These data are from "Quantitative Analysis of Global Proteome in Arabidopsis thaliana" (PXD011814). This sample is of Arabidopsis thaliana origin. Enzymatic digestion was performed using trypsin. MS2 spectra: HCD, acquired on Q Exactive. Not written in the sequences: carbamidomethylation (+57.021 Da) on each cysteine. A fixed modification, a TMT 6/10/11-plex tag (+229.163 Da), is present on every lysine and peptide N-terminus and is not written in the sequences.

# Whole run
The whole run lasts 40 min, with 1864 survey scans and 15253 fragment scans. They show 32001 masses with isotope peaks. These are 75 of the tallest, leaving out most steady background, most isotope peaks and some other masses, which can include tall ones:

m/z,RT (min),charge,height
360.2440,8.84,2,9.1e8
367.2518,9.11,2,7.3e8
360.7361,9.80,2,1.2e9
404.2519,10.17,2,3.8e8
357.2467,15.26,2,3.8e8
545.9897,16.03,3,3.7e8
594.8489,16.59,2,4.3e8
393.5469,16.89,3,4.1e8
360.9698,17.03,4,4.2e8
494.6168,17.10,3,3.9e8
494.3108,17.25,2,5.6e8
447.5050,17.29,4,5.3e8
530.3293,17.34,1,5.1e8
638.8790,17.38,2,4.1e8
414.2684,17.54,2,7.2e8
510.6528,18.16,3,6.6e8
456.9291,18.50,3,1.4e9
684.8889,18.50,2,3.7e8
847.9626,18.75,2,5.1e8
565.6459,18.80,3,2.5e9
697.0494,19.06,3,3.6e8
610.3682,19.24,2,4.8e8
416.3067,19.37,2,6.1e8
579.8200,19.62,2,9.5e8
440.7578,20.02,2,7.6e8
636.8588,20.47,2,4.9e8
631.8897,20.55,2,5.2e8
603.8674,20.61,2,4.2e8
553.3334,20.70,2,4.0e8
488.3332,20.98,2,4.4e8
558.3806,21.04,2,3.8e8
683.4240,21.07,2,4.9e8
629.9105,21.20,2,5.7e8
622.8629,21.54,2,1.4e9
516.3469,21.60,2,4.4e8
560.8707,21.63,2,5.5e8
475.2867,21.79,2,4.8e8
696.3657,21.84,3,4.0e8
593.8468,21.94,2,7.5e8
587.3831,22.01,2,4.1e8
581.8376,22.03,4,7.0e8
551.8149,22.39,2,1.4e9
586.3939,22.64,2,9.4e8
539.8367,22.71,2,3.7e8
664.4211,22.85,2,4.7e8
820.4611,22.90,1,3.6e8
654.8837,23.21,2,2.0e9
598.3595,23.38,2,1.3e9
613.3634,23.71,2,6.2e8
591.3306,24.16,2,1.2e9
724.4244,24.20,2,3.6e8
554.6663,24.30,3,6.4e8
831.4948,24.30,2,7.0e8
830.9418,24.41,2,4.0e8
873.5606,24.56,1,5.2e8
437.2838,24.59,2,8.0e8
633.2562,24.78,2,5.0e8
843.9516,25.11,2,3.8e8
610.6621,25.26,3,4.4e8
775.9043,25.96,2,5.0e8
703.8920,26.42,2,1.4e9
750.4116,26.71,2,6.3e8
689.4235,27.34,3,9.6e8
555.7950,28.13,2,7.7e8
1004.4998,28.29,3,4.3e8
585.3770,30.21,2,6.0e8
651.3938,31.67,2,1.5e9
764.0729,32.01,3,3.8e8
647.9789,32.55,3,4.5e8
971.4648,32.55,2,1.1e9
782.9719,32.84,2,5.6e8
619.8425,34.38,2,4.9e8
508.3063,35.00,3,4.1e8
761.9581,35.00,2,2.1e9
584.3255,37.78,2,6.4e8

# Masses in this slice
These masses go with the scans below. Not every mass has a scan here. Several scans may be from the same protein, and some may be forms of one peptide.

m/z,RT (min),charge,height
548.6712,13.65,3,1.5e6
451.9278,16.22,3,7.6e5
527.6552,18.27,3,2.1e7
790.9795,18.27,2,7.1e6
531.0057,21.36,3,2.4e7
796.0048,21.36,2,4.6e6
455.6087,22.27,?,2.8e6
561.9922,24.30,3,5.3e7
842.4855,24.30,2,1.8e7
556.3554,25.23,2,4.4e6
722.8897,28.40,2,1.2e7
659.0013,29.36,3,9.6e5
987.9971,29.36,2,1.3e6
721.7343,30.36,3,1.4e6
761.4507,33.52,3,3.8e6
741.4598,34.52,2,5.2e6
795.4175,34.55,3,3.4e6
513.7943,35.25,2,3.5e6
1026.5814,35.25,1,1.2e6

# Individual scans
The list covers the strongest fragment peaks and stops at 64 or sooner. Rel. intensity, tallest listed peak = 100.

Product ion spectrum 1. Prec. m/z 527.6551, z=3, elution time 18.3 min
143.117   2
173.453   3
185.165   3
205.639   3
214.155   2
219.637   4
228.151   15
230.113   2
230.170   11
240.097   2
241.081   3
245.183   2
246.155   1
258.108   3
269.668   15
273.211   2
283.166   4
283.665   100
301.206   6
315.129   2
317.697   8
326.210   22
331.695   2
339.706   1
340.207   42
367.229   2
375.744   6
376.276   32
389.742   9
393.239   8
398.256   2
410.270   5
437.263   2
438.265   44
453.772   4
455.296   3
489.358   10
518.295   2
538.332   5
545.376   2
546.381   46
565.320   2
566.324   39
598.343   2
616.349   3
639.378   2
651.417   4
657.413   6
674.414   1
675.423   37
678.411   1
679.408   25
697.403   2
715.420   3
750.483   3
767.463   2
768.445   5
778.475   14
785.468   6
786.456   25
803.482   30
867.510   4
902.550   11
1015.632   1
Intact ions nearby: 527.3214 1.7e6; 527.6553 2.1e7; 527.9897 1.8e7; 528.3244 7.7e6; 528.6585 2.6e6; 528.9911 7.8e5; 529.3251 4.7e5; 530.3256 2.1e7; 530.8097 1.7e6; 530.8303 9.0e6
Assigned peaks: y1 +K 376.276; y2 +L 489.358; y2^2+ 245.183; y3 +G 546.381; y4 +E 675.423; y5 +Q 803.482; y6 +V 902.550; y7 +L 1015.632; b1 +A 301.206; b2 +H 438.265; b2^2+ 219.637; b3 +Q 566.324; b3^2+ 283.665; b4 +L 679.408; b4^2+ 340.207; b5 +V 778.475; b5^2+ 389.742; b6^2+ +Q 453.772; b7^2+ +E 518.295; y4-H2O 657.413; y5-H2O 785.468; y5-NH3 786.456; y5-H2O^2+ 393.239; b4-NH3^2+ 331.695; a1 273.211; a2 410.270; a3 538.332; a4 651.417; a5 750.483; int QE-CO 230.113; int QE-H2O 240.097; int QE 258.108; int QEG 315.129; whole tag 230.170
Proposed peptides:
* AHQLVQEGLK	0.99
Source protein: Serine/threonine-protein phosphatase (AT9943_LOCUS11533, A0A7G2EP35) (or a close relative)

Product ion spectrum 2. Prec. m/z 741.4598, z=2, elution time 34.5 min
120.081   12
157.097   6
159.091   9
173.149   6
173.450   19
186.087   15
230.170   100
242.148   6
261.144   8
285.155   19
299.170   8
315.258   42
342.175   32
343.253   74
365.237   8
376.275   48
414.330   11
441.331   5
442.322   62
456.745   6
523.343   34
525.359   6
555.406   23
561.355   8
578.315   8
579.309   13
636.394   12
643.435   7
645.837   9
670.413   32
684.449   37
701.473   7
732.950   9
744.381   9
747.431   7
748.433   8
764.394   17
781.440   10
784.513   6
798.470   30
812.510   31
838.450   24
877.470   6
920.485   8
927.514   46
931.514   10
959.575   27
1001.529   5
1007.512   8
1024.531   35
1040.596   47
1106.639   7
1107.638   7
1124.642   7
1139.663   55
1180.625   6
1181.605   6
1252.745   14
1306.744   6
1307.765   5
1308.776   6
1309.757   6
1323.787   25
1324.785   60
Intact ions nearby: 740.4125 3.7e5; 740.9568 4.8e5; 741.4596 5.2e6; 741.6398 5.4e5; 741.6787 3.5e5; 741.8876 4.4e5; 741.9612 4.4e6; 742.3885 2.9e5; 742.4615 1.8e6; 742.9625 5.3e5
Assigned peaks: y1 +K 376.275; y2 +F 523.343; y3 +F 670.413; y4 +Q 798.470; y5 +E 927.514; y6 +I 1040.596; y7 +V 1139.663; b1 +I 343.253; b2 +V 442.322; b3 +I 555.406; b4 +E 684.449; b5 +Q 812.510; b6 +F 959.575; b7 +F 1106.639; y4-NH3 781.440; a1 315.258; a2 414.330; a5 784.513; p-NH3^2+ 732.950; immonium F 120.081; whole tag 230.170; b7 isotope 1107.638
Proposed peptides:
* IVIEQFFK	0.99
Source protein: 2-oxoglutarate (2OG) and Fe(II)-dependent oxygenase superfamily protein (At5g20400, Q84K82)

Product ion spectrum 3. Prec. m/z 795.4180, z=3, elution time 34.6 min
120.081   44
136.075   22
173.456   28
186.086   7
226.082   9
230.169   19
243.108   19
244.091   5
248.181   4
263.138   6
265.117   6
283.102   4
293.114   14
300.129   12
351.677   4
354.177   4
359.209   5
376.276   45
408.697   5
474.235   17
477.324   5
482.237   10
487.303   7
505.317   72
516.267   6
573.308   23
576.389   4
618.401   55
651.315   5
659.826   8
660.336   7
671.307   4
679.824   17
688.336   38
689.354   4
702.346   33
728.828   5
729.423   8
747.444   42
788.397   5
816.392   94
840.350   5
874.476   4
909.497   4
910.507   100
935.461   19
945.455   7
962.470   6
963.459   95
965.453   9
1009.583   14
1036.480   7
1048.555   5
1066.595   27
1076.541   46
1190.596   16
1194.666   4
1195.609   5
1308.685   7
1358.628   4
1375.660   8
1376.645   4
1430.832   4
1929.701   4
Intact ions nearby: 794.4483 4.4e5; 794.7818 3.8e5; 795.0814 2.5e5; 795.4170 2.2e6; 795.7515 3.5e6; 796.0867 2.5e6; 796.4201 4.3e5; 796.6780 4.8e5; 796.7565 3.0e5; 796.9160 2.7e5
Assigned peaks: y1 +K 376.276; y2 +E 505.317; y3 +I 618.401; y4 +E 747.444; y5 +Y 910.507; y6 +V 1009.583; y7 +G 1066.595; y8 +Q 1194.666; y9 +N 1308.685; b1 +E 359.209; b2 +D 474.235; b3 +V 573.308; b4 +E 702.346; b5 +N 816.392; b6 +F 963.459; b7 +I 1076.541; b8 +N 1190.596; b10 +QG 1375.660; y2-H2O 487.303; y4-H2O 729.423; b6-H2O 945.455; b10-NH3 1358.628; a5 788.397; a6 935.461; a7 1048.555; int QG 186.086; int EN-H2O 226.082; int NQ 243.108; int EN 244.091; int VY 263.138; int YE-CO 265.117; int YE 293.114; int NQG 300.129; immonium F 120.081; immonium Y 136.075; whole tag 230.169
Proposed peptides:
* EDVENFINQGVYEIEK	0.99
Source protein: Serine protease SPPA, chloroplastic (SPPA, Q9C9C0)

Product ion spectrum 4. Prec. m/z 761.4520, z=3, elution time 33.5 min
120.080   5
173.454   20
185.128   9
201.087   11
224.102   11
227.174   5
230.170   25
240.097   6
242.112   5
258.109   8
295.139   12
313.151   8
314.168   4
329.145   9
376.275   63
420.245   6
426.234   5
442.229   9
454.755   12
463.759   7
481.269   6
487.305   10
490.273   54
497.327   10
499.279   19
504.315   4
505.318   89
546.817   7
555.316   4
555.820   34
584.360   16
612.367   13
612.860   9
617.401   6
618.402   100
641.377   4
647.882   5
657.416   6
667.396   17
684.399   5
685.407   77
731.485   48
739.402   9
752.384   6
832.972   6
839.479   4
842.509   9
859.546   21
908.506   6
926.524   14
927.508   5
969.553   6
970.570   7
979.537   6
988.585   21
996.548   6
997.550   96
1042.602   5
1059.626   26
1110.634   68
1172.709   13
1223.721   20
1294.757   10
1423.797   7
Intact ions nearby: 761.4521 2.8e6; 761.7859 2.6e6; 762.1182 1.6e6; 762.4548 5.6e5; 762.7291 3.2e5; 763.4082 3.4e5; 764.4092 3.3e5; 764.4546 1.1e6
Assigned peaks: y1 +K 376.275; y2 +E 505.318; y3 +I 618.402; y4 +L 731.485; y5 +Q 859.546; y6 +E 988.585; y7 +A 1059.626; y8 +I 1172.709; b3 +GPL 497.327; b4 +S 584.360; b5 +T 685.407; b7 +PG 839.479; b9 +SA 997.550; b10 +I 1110.634; b11 +I 1223.721; b12 +A 1294.757; b13 +E 1423.797; y2-H2O 487.305; y5-NH3 842.509; y6-H2O 970.570; y7-NH3 1042.602; b5-H2O 667.396; b8-H2O 908.506; b9-H2O 979.537; a5 657.416; a9 969.553; int AI 185.128; int AE 201.087; int PGS-H2O 224.102; int II 227.174; int EQ-H2O 240.097; int PGS 242.112; int EQ 258.109; int PGSA 313.151; int IAE 314.168; int AEQ 329.145; int PGSAI 426.234; int IAEQ 442.229; whole tag 230.170
Proposed peptides:
* GPLSTPGSAIIAEQLIEK	0.99
Source protein: Serine protease SPPA, chloroplastic (SPPA, Q9C9C0)

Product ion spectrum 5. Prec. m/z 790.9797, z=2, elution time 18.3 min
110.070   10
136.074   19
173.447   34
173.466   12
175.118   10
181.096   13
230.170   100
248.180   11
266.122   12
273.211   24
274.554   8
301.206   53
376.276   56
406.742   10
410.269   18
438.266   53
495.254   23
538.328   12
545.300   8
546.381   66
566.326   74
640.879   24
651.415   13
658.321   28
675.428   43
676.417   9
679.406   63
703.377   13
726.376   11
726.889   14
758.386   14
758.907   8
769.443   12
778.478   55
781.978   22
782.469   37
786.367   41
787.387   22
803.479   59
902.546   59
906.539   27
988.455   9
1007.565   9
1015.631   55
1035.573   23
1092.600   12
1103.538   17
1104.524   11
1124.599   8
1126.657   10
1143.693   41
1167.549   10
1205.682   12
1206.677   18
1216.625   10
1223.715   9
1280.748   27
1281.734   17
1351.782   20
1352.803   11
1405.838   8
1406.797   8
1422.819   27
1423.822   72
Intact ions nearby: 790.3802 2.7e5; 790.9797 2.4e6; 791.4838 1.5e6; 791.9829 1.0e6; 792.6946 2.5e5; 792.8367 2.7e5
Same neutral mass as scan 1, in a different charge state and at about the same time. The peaks in common include scan 1's b4, b5, y1, y3, y4, y5, y6 and y7.
Assigned peaks: y1 +K 376.276; y3 +GL 546.381; y4 +E 675.428; y5 +Q 803.479; y6 +V 902.546; y7 +L 1015.631; y8 +Q 1143.693; y9 +H 1280.748; y9^2+ 640.879; b1 +A 301.206; b2 +H 438.266; b3 +Q 566.326; b4 +L 679.406; b5 +V 778.478; b6 +Q 906.539; b7 +E 1035.573; b8 +G 1092.600; b9 +L 1205.682; y8-NH3 1126.657; a1 273.211; a2 410.269; a3 538.328; a4 651.415; p-H2O^2+ 781.978; p-NH3^2+ 782.469; int HQ 266.122; immonium H 110.070; whole tag 230.170; b9 isotope 1206.677
Proposed peptides:
* AHQLVQEGLK	0.99
Source protein: Serine/threonine-protein phosphatase (AT9943_LOCUS11533, A0A7G2EP35) (or a close relative)

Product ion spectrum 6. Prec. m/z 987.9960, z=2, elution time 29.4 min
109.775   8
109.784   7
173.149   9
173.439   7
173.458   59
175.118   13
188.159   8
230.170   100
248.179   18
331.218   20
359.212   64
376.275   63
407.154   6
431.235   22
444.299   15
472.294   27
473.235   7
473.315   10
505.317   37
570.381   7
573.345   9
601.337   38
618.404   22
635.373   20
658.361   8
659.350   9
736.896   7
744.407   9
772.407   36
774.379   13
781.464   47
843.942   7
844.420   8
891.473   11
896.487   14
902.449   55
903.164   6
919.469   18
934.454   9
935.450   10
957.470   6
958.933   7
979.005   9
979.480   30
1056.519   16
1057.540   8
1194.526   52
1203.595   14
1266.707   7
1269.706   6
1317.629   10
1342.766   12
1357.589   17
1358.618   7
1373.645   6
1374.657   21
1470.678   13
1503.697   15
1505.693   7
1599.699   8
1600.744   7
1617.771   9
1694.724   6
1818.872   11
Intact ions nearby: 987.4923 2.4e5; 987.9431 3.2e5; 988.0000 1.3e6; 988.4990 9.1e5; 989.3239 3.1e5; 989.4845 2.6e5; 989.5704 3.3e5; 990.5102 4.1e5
Assigned peaks: y1 +K 376.275; y2 +E 505.317; y3 +I 618.404; y4 +Y 781.464; y5 +D 896.487; y6 +C 1056.519; y7 +F 1203.595; y8 +N 1317.629; y9 +G 1374.657; y10 +E 1503.697; b1 +E 359.212; b2 +I 472.294; b3 +E 601.337; b4 +G 658.361; b5 +N 772.407; b6 +F 919.469; b8 +CD 1194.526; b9 +Y 1357.589; b10 +I 1470.678; b11 +E 1599.699; b6-NH3 902.449; a1 331.218; a2 444.299; a3 573.345; a5 744.407; a6 891.473; p-NH3^2+ 979.480; whole tag 230.170
Proposed peptides:
* EIEGNFCDYIEK	0.99
Source protein: UDP-glycosyltransferase 79B2 (UGT79B2, Q9T080) (or a close relative)

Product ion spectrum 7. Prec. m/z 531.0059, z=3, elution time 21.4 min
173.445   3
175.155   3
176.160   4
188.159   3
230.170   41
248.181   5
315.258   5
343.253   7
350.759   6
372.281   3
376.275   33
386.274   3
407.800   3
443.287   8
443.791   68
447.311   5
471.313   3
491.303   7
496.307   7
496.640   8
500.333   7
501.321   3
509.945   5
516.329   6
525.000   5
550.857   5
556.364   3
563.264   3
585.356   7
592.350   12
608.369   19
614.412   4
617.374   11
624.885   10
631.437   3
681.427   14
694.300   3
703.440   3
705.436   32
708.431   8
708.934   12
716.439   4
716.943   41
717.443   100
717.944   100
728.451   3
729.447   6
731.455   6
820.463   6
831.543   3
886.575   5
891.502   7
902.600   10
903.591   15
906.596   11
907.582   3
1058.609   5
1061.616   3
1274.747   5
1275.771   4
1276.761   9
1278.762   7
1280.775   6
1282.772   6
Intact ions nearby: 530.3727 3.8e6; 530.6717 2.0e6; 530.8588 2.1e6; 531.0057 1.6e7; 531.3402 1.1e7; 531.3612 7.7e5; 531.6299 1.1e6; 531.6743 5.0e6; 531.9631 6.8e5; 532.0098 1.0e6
Assigned peaks: y1 +K 376.275; y2 +D 491.303; y3 +T 592.350; y4 +L 705.436; y5 +D 820.463; y6 +A 891.502; y7^2+ +K 624.885; b1 +L 343.253; b2^2+ +K 350.759; b3^2+ +A 386.274; b4 +D 886.575; b4^2+ 443.791; b5^2+ +L 500.333; b6^2+ +T 550.857; b7^2+ +D 608.369; a1 315.258; p-H2O^3+ 525.000; whole tag 230.170
Proposed peptides:
* LKADLTDK	0.99
Source protein: Serine/threonine-protein phosphatase (AT9943_LOCUS11533, A0A7G2EP35)

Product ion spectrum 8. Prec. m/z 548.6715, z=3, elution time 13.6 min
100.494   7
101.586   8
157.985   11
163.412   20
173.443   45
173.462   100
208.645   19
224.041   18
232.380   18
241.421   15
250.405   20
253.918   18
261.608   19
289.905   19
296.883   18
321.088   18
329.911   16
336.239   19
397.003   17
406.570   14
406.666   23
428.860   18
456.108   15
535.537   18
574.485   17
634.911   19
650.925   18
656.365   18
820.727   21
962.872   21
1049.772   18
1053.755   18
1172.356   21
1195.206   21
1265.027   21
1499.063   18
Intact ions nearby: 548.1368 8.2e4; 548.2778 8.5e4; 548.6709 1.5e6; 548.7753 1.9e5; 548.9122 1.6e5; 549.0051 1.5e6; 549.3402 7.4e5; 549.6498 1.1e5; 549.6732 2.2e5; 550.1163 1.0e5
Assigned peaks: nothing assigned
Proposed peptides: no peptide assigned

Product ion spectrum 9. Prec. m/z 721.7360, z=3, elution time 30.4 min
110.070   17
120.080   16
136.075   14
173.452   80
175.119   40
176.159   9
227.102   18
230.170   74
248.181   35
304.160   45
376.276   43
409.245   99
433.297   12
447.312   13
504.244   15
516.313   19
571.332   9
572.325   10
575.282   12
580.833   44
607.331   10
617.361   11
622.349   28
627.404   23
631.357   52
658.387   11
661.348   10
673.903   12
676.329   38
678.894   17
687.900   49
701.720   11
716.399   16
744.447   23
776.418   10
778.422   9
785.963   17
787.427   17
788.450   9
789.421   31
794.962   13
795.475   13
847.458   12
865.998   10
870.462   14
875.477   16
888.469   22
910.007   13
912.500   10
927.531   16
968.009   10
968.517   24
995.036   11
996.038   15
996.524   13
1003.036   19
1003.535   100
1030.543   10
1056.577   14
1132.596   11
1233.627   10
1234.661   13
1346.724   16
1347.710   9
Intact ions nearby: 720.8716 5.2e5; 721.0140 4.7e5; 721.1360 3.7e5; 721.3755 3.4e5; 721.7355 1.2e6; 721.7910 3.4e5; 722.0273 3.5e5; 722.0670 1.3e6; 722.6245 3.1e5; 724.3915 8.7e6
Assigned peaks: y1 +R 175.119; y2 +E 304.160; y4 +AE 504.244; y5 +A 575.282; y6 +T 676.329; y7 +L 789.421; y9 +TL 1003.535; y10 +E 1132.596; y11 +T 1233.627; y12 +I 1346.724; y14^2+ +KD 910.007; b3^2+ +DKD 409.245; b5^2+ +IT 516.313; b6^2+ +E 580.833; b7^2+ +T 631.357; b8^2+ +L 687.900; b9^2+ +L 744.447; b10^2+ +T 794.962; b12^2+ +AA 865.998; b14^2+ +EE 995.036; b6-NH3^2+ 572.325; b7-H2O^2+ 622.349; b8-H2O^2+ 678.894; b10-H2O^2+ 785.963; whole tag 230.170
Proposed peptides:
* DKDITETLLTAAEER	0.99
Source protein: Protein DETOXIFICATION 29 (DTX29, Q38956)

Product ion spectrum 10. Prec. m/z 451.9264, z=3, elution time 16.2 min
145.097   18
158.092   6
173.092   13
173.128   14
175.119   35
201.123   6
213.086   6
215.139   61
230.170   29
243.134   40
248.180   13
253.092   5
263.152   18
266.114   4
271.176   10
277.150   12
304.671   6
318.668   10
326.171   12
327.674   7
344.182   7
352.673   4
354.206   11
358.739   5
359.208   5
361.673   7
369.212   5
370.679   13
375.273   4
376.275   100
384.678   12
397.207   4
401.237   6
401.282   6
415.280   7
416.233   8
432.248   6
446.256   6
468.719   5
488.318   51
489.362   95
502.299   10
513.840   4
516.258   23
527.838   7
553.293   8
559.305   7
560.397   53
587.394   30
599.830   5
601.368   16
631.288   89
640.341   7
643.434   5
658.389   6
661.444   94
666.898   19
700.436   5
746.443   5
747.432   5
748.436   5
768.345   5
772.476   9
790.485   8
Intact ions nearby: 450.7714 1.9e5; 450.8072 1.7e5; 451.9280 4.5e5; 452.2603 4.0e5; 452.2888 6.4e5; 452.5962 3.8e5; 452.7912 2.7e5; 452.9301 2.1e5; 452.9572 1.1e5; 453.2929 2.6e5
Assigned peaks: y1 +R 175.119; y4 +VLD 502.299; y5 +V 601.368; y6 +V 700.436; b1 +E 359.208; b2 +G 416.233; b3 +H 553.293; b3^2+ 277.150; b4^2+ +T 327.674; y1-NH3 158.092; b4-H2O^2+ 318.668; p-NH3^3+ 446.256; whole tag 230.170
Proposed peptides:
* EGHTVVVLDR	0.80
Source protein: Flavin-containing monooxygenase FMO GS-OX4 (FMOGS-OX4, Q93Y23), if the peptide is right
Looks chimeric with: GNDDHVSLIR (3+, m/z 452.25): b2 401.237; y4 488.318; b3 516.258; b4 631.288; b5 768.345

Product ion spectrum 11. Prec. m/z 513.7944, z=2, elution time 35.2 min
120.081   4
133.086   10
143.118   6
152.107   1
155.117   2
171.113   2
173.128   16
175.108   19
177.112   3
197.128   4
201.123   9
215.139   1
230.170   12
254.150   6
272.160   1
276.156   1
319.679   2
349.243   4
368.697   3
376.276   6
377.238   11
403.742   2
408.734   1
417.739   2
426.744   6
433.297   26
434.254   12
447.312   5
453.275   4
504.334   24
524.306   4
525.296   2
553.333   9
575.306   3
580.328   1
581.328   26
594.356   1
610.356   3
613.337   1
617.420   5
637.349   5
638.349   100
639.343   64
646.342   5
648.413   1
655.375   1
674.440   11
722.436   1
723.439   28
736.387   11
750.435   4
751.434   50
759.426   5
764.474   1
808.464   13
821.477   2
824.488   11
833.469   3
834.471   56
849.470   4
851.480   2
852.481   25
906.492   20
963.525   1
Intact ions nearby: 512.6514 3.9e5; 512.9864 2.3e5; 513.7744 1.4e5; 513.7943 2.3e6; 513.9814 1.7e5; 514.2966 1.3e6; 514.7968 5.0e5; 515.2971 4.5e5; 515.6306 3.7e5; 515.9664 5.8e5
Assigned peaks: y2 +VG 175.108; y3 +T 276.156; b1 +F 377.238; b3 +GF 581.328; b4 +G 638.349; b5 +L 751.434; b6 +T 852.481; b6-H2O 834.471; a1 349.243; a3 553.333; a4 610.356; a5 723.439; a6 824.488; int GL-CO 143.118; int GL 171.113; int TV-CO 173.128; int LT-H2O 197.128; int TV 201.123; int LT 215.139; int GLT-H2O 254.150; int GLT 272.160; immonium F 120.081; whole tag 230.170
Proposed peptides:
* FGFGLTVG	0.90
Source protein: Serine/threonine-protein phosphatase (AT9943_LOCUS11533, A0A7G2EP35)

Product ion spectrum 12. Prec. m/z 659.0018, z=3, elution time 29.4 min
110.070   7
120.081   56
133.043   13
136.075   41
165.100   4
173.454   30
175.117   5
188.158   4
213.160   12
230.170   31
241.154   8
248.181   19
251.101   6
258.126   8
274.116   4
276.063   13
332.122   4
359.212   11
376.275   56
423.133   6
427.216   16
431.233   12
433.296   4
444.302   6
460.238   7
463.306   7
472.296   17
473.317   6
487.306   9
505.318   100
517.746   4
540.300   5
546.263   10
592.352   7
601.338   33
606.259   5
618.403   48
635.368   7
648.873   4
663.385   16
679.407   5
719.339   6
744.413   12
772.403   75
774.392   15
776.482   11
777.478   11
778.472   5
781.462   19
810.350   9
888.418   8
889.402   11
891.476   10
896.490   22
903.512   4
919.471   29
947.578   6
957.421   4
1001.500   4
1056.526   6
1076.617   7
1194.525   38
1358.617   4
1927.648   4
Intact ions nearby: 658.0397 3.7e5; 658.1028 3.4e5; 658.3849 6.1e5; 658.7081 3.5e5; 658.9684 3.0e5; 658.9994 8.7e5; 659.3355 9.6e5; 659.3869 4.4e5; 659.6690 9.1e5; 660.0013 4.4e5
The same neutral mass as scan 6, at another charge and at about the same time. Shared peaks include scan 6's b6, b8, y1, y2, y3, y4, y5 and y6.
Assigned peaks: y1 +K 376.275; y2 +E 505.318; y3 +I 618.403; y4 +Y 781.462; y5 +D 896.490; y6 +C 1056.526; b1 +E 359.212; b2 +I 472.296; b3 +E 601.338; b5 +GN 772.403; b6 +F 919.471; b8 +CD 1194.525; y2-H2O 487.306; a2 444.302; a6 891.476; int CD 276.063; int FCD 423.133; immonium F 120.081; immonium C(cam) 133.043; immonium Y 136.075; whole tag 230.170
Proposed peptides:
* EIEGNFCDYIEK	0.99
Source protein: UDP-glycosyltransferase 79B2 (UGT79B2, Q9T080) (or a close relative)

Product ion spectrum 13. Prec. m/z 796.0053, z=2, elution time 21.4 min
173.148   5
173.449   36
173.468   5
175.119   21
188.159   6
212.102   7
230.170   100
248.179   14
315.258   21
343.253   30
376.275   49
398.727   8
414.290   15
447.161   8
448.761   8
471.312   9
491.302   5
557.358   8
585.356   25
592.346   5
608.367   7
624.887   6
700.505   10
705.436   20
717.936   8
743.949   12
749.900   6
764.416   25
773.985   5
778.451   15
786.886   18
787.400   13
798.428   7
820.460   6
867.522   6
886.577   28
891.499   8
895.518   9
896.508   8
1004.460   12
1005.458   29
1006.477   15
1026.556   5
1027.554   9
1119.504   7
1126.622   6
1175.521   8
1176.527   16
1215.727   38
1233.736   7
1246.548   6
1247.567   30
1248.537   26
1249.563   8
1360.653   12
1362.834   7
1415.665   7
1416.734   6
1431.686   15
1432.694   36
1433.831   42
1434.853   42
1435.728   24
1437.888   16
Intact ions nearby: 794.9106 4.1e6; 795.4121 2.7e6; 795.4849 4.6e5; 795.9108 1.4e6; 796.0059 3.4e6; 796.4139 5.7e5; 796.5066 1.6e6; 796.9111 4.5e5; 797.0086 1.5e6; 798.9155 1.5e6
The same neutral mass as scan 7, in a different charge state and at about the same time. The peaks in common include that scan's b7^2+, y1, y2, y3, y4, y5, y6 and y7^2+.
Assigned peaks: y1 +K 376.275; y2 +D 491.302; y3 +T 592.346; y4 +L 705.436; y5 +D 820.460; y6 +A 891.499; y7^2+ +K 624.887; b1 +L 343.253; b2 +K 700.505; b4 +AD 886.577; b7 +LTD 1215.727; b7^2+ 608.367; a1 315.258; whole tag 230.170
Proposed peptides:
* LKADLTDK	0.99
Source protein: Serine/threonine-protein phosphatase (AT9943_LOCUS11533, A0A7G2EP35)
Looks chimeric with: LAGNPNVMVCER (2+, m/z 794.91): y1 175.119; b2 414.290; b3 471.312; b4 585.356; b7 895.518; y8 1004.460; b8 1026.556; y10 1175.521

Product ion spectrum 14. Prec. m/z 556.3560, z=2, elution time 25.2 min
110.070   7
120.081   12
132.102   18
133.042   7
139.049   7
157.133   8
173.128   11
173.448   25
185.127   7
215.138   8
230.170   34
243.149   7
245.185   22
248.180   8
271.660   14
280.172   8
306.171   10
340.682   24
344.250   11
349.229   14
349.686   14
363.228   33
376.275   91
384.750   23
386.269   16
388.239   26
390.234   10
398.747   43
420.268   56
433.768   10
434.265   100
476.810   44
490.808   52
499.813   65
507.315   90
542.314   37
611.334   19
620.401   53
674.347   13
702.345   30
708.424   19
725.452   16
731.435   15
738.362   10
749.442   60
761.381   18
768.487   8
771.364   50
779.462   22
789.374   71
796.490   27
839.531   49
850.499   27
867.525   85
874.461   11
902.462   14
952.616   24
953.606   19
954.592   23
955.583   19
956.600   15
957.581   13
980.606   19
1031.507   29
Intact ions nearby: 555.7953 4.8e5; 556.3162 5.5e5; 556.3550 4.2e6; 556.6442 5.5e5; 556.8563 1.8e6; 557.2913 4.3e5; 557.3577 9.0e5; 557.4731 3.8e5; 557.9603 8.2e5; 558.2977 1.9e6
Assigned peaks: y1 +I 132.102; y2 +L 245.185; b1 +R 386.269; b4 +PIE 725.452; b4^2+ 363.228; b5 +A 796.490; b5^2+ 398.747; b6 +A 867.525; b6^2+ 434.265; b7 +L 980.606; b7^2+ 490.808; b4-NH3 708.424; b5-NH3 779.462; b5-NH3^2+ 390.234; b6-NH3 850.499; a5 768.487; a6 839.531; a7 952.616; whole tag 230.170
Proposed peptides:
* RPIEAALI	0.95
Source protein: 2-oxoglutarate (2OG) and Fe(II)-dependent oxygenase superfamily protein (At5g20400, Q84K82)

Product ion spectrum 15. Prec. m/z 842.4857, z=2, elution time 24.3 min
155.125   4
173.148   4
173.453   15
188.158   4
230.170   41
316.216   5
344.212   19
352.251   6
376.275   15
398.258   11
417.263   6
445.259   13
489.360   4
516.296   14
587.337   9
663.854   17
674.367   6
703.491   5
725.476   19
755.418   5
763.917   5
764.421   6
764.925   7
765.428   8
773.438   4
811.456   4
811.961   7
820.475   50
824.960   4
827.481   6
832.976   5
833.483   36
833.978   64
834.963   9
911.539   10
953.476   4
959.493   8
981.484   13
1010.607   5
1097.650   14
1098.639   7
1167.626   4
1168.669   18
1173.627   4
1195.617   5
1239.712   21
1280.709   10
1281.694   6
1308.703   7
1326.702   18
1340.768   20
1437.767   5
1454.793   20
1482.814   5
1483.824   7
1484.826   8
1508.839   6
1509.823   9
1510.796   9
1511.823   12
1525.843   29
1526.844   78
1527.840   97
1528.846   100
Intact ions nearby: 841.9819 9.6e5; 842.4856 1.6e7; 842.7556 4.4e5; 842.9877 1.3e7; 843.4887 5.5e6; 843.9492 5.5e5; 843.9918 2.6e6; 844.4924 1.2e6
Assigned peaks: y1 +K 376.275; y2 +L 489.360; y4 +IT 703.491; y6 +GE[Cation:Na] 911.539; y7 +V 1010.607; y8 +S 1097.650; y9 +A 1168.669; y10 +A 1239.712; y11 +T 1340.768; b1 +N 344.212; b2 +T 445.259; b3 +A 516.296; b4 +A 587.337; b5 +S 674.367; b6 +V 773.438; b8 +GE[Cation:Na] 981.484; b10 +IT 1195.617; b11 +L 1308.703; b6-H2O 755.418; a1 316.216; a2 417.263; a10 1167.626; a11 1280.709; p-H2O^2+ 833.483; p-NH3^2+ 833.978; whole tag 230.170
Proposed peptides:
* NTAASVGEITLK plus a sodium ion in place of a proton (+21.982 Da), site not determined	0.90
Source protein: Oxygen-evolving enhancer protein 1-1, chloroplastic (PSBO1, P23321) (or a close relative)

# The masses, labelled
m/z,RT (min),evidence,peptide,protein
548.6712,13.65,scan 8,unknown,-
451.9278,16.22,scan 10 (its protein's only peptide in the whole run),EGHTVVVLDR (uncertain),"FMOGS-OX4, if the peptide is right (rests on one peptide)"
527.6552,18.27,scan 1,AHQLVQEGLK,Serine/threonine-protein phosphatase (A0A7G2EP35) (or a close relative)
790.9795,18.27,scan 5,AHQLVQEGLK,Serine/threonine-protein phosphatase (A0A7G2EP35) (or a close relative)
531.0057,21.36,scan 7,LKADLTDK,Serine/threonine-protein phosphatase (A0A7G2EP35)
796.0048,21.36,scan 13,LKADLTDK,Serine/threonine-protein phosphatase (A0A7G2EP35)
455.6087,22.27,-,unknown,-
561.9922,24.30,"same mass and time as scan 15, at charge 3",NTAASVGEITLK + a sodium ion in place of a proton (+21.982 Da) (site open),PSBO1 (or a close relative)
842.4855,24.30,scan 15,NTAASVGEITLK + a sodium ion in place of a proton (+21.982 Da) (site open),PSBO1 (or a close relative)
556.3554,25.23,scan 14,RPIEAALI,2-oxoglutarate (2OG) and Fe(II)-dependent oxygenase superfamily protein (Q84K82)
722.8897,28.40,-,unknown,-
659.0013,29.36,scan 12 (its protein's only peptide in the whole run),EIEGNFCDYIEK,UGT79B2 (or a close relative) (rests on one peptide)
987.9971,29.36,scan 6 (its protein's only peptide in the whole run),EIEGNFCDYIEK,UGT79B2 (or a close relative) (rests on one peptide)
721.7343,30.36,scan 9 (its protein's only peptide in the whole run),DKDITETLLTAAEER,DTX29 (rests on one peptide)
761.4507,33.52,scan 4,GPLSTPGSAIIAEQLIEK,SPPA
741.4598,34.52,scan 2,IVIEQFFK,2-oxoglutarate (2OG) and Fe(II)-dependent oxygenase superfamily protein (Q84K82)
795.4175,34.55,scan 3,EDVENFINQGVYEIEK,SPPA
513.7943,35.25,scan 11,FGFGLTVG,Serine/threonine-protein phosphatase (A0A7G2EP35)
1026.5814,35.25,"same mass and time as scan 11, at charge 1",FGFGLTVG,Serine/threonine-protein phosphatase (A0A7G2EP35)

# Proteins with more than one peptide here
- Scans 1, 5, 7, 11 and 13: 3 peptides of Serine/threonine-protein phosphatase (AT9943_LOCUS11533, A0A7G2EP35). These scans cover residues 215-224, 962-969 and 1143-1150 of its 1150 residues. 1 of the peptides could also come from a close relative.
- Scans 2 and 14: 2 peptides of 2-oxoglutarate (2OG) and Fe(II)-dependent oxygenase superfamily protein (At5g20400, Q84K82). These scans cover residues 173-180 and 341-348 of its 348 residues.
- Scans 3 and 4: 2 peptides of Serine protease SPPA, chloroplastic (SPPA, Q9C9C0). These scans cover residues 304-319 and 390-407 of its 677 residues.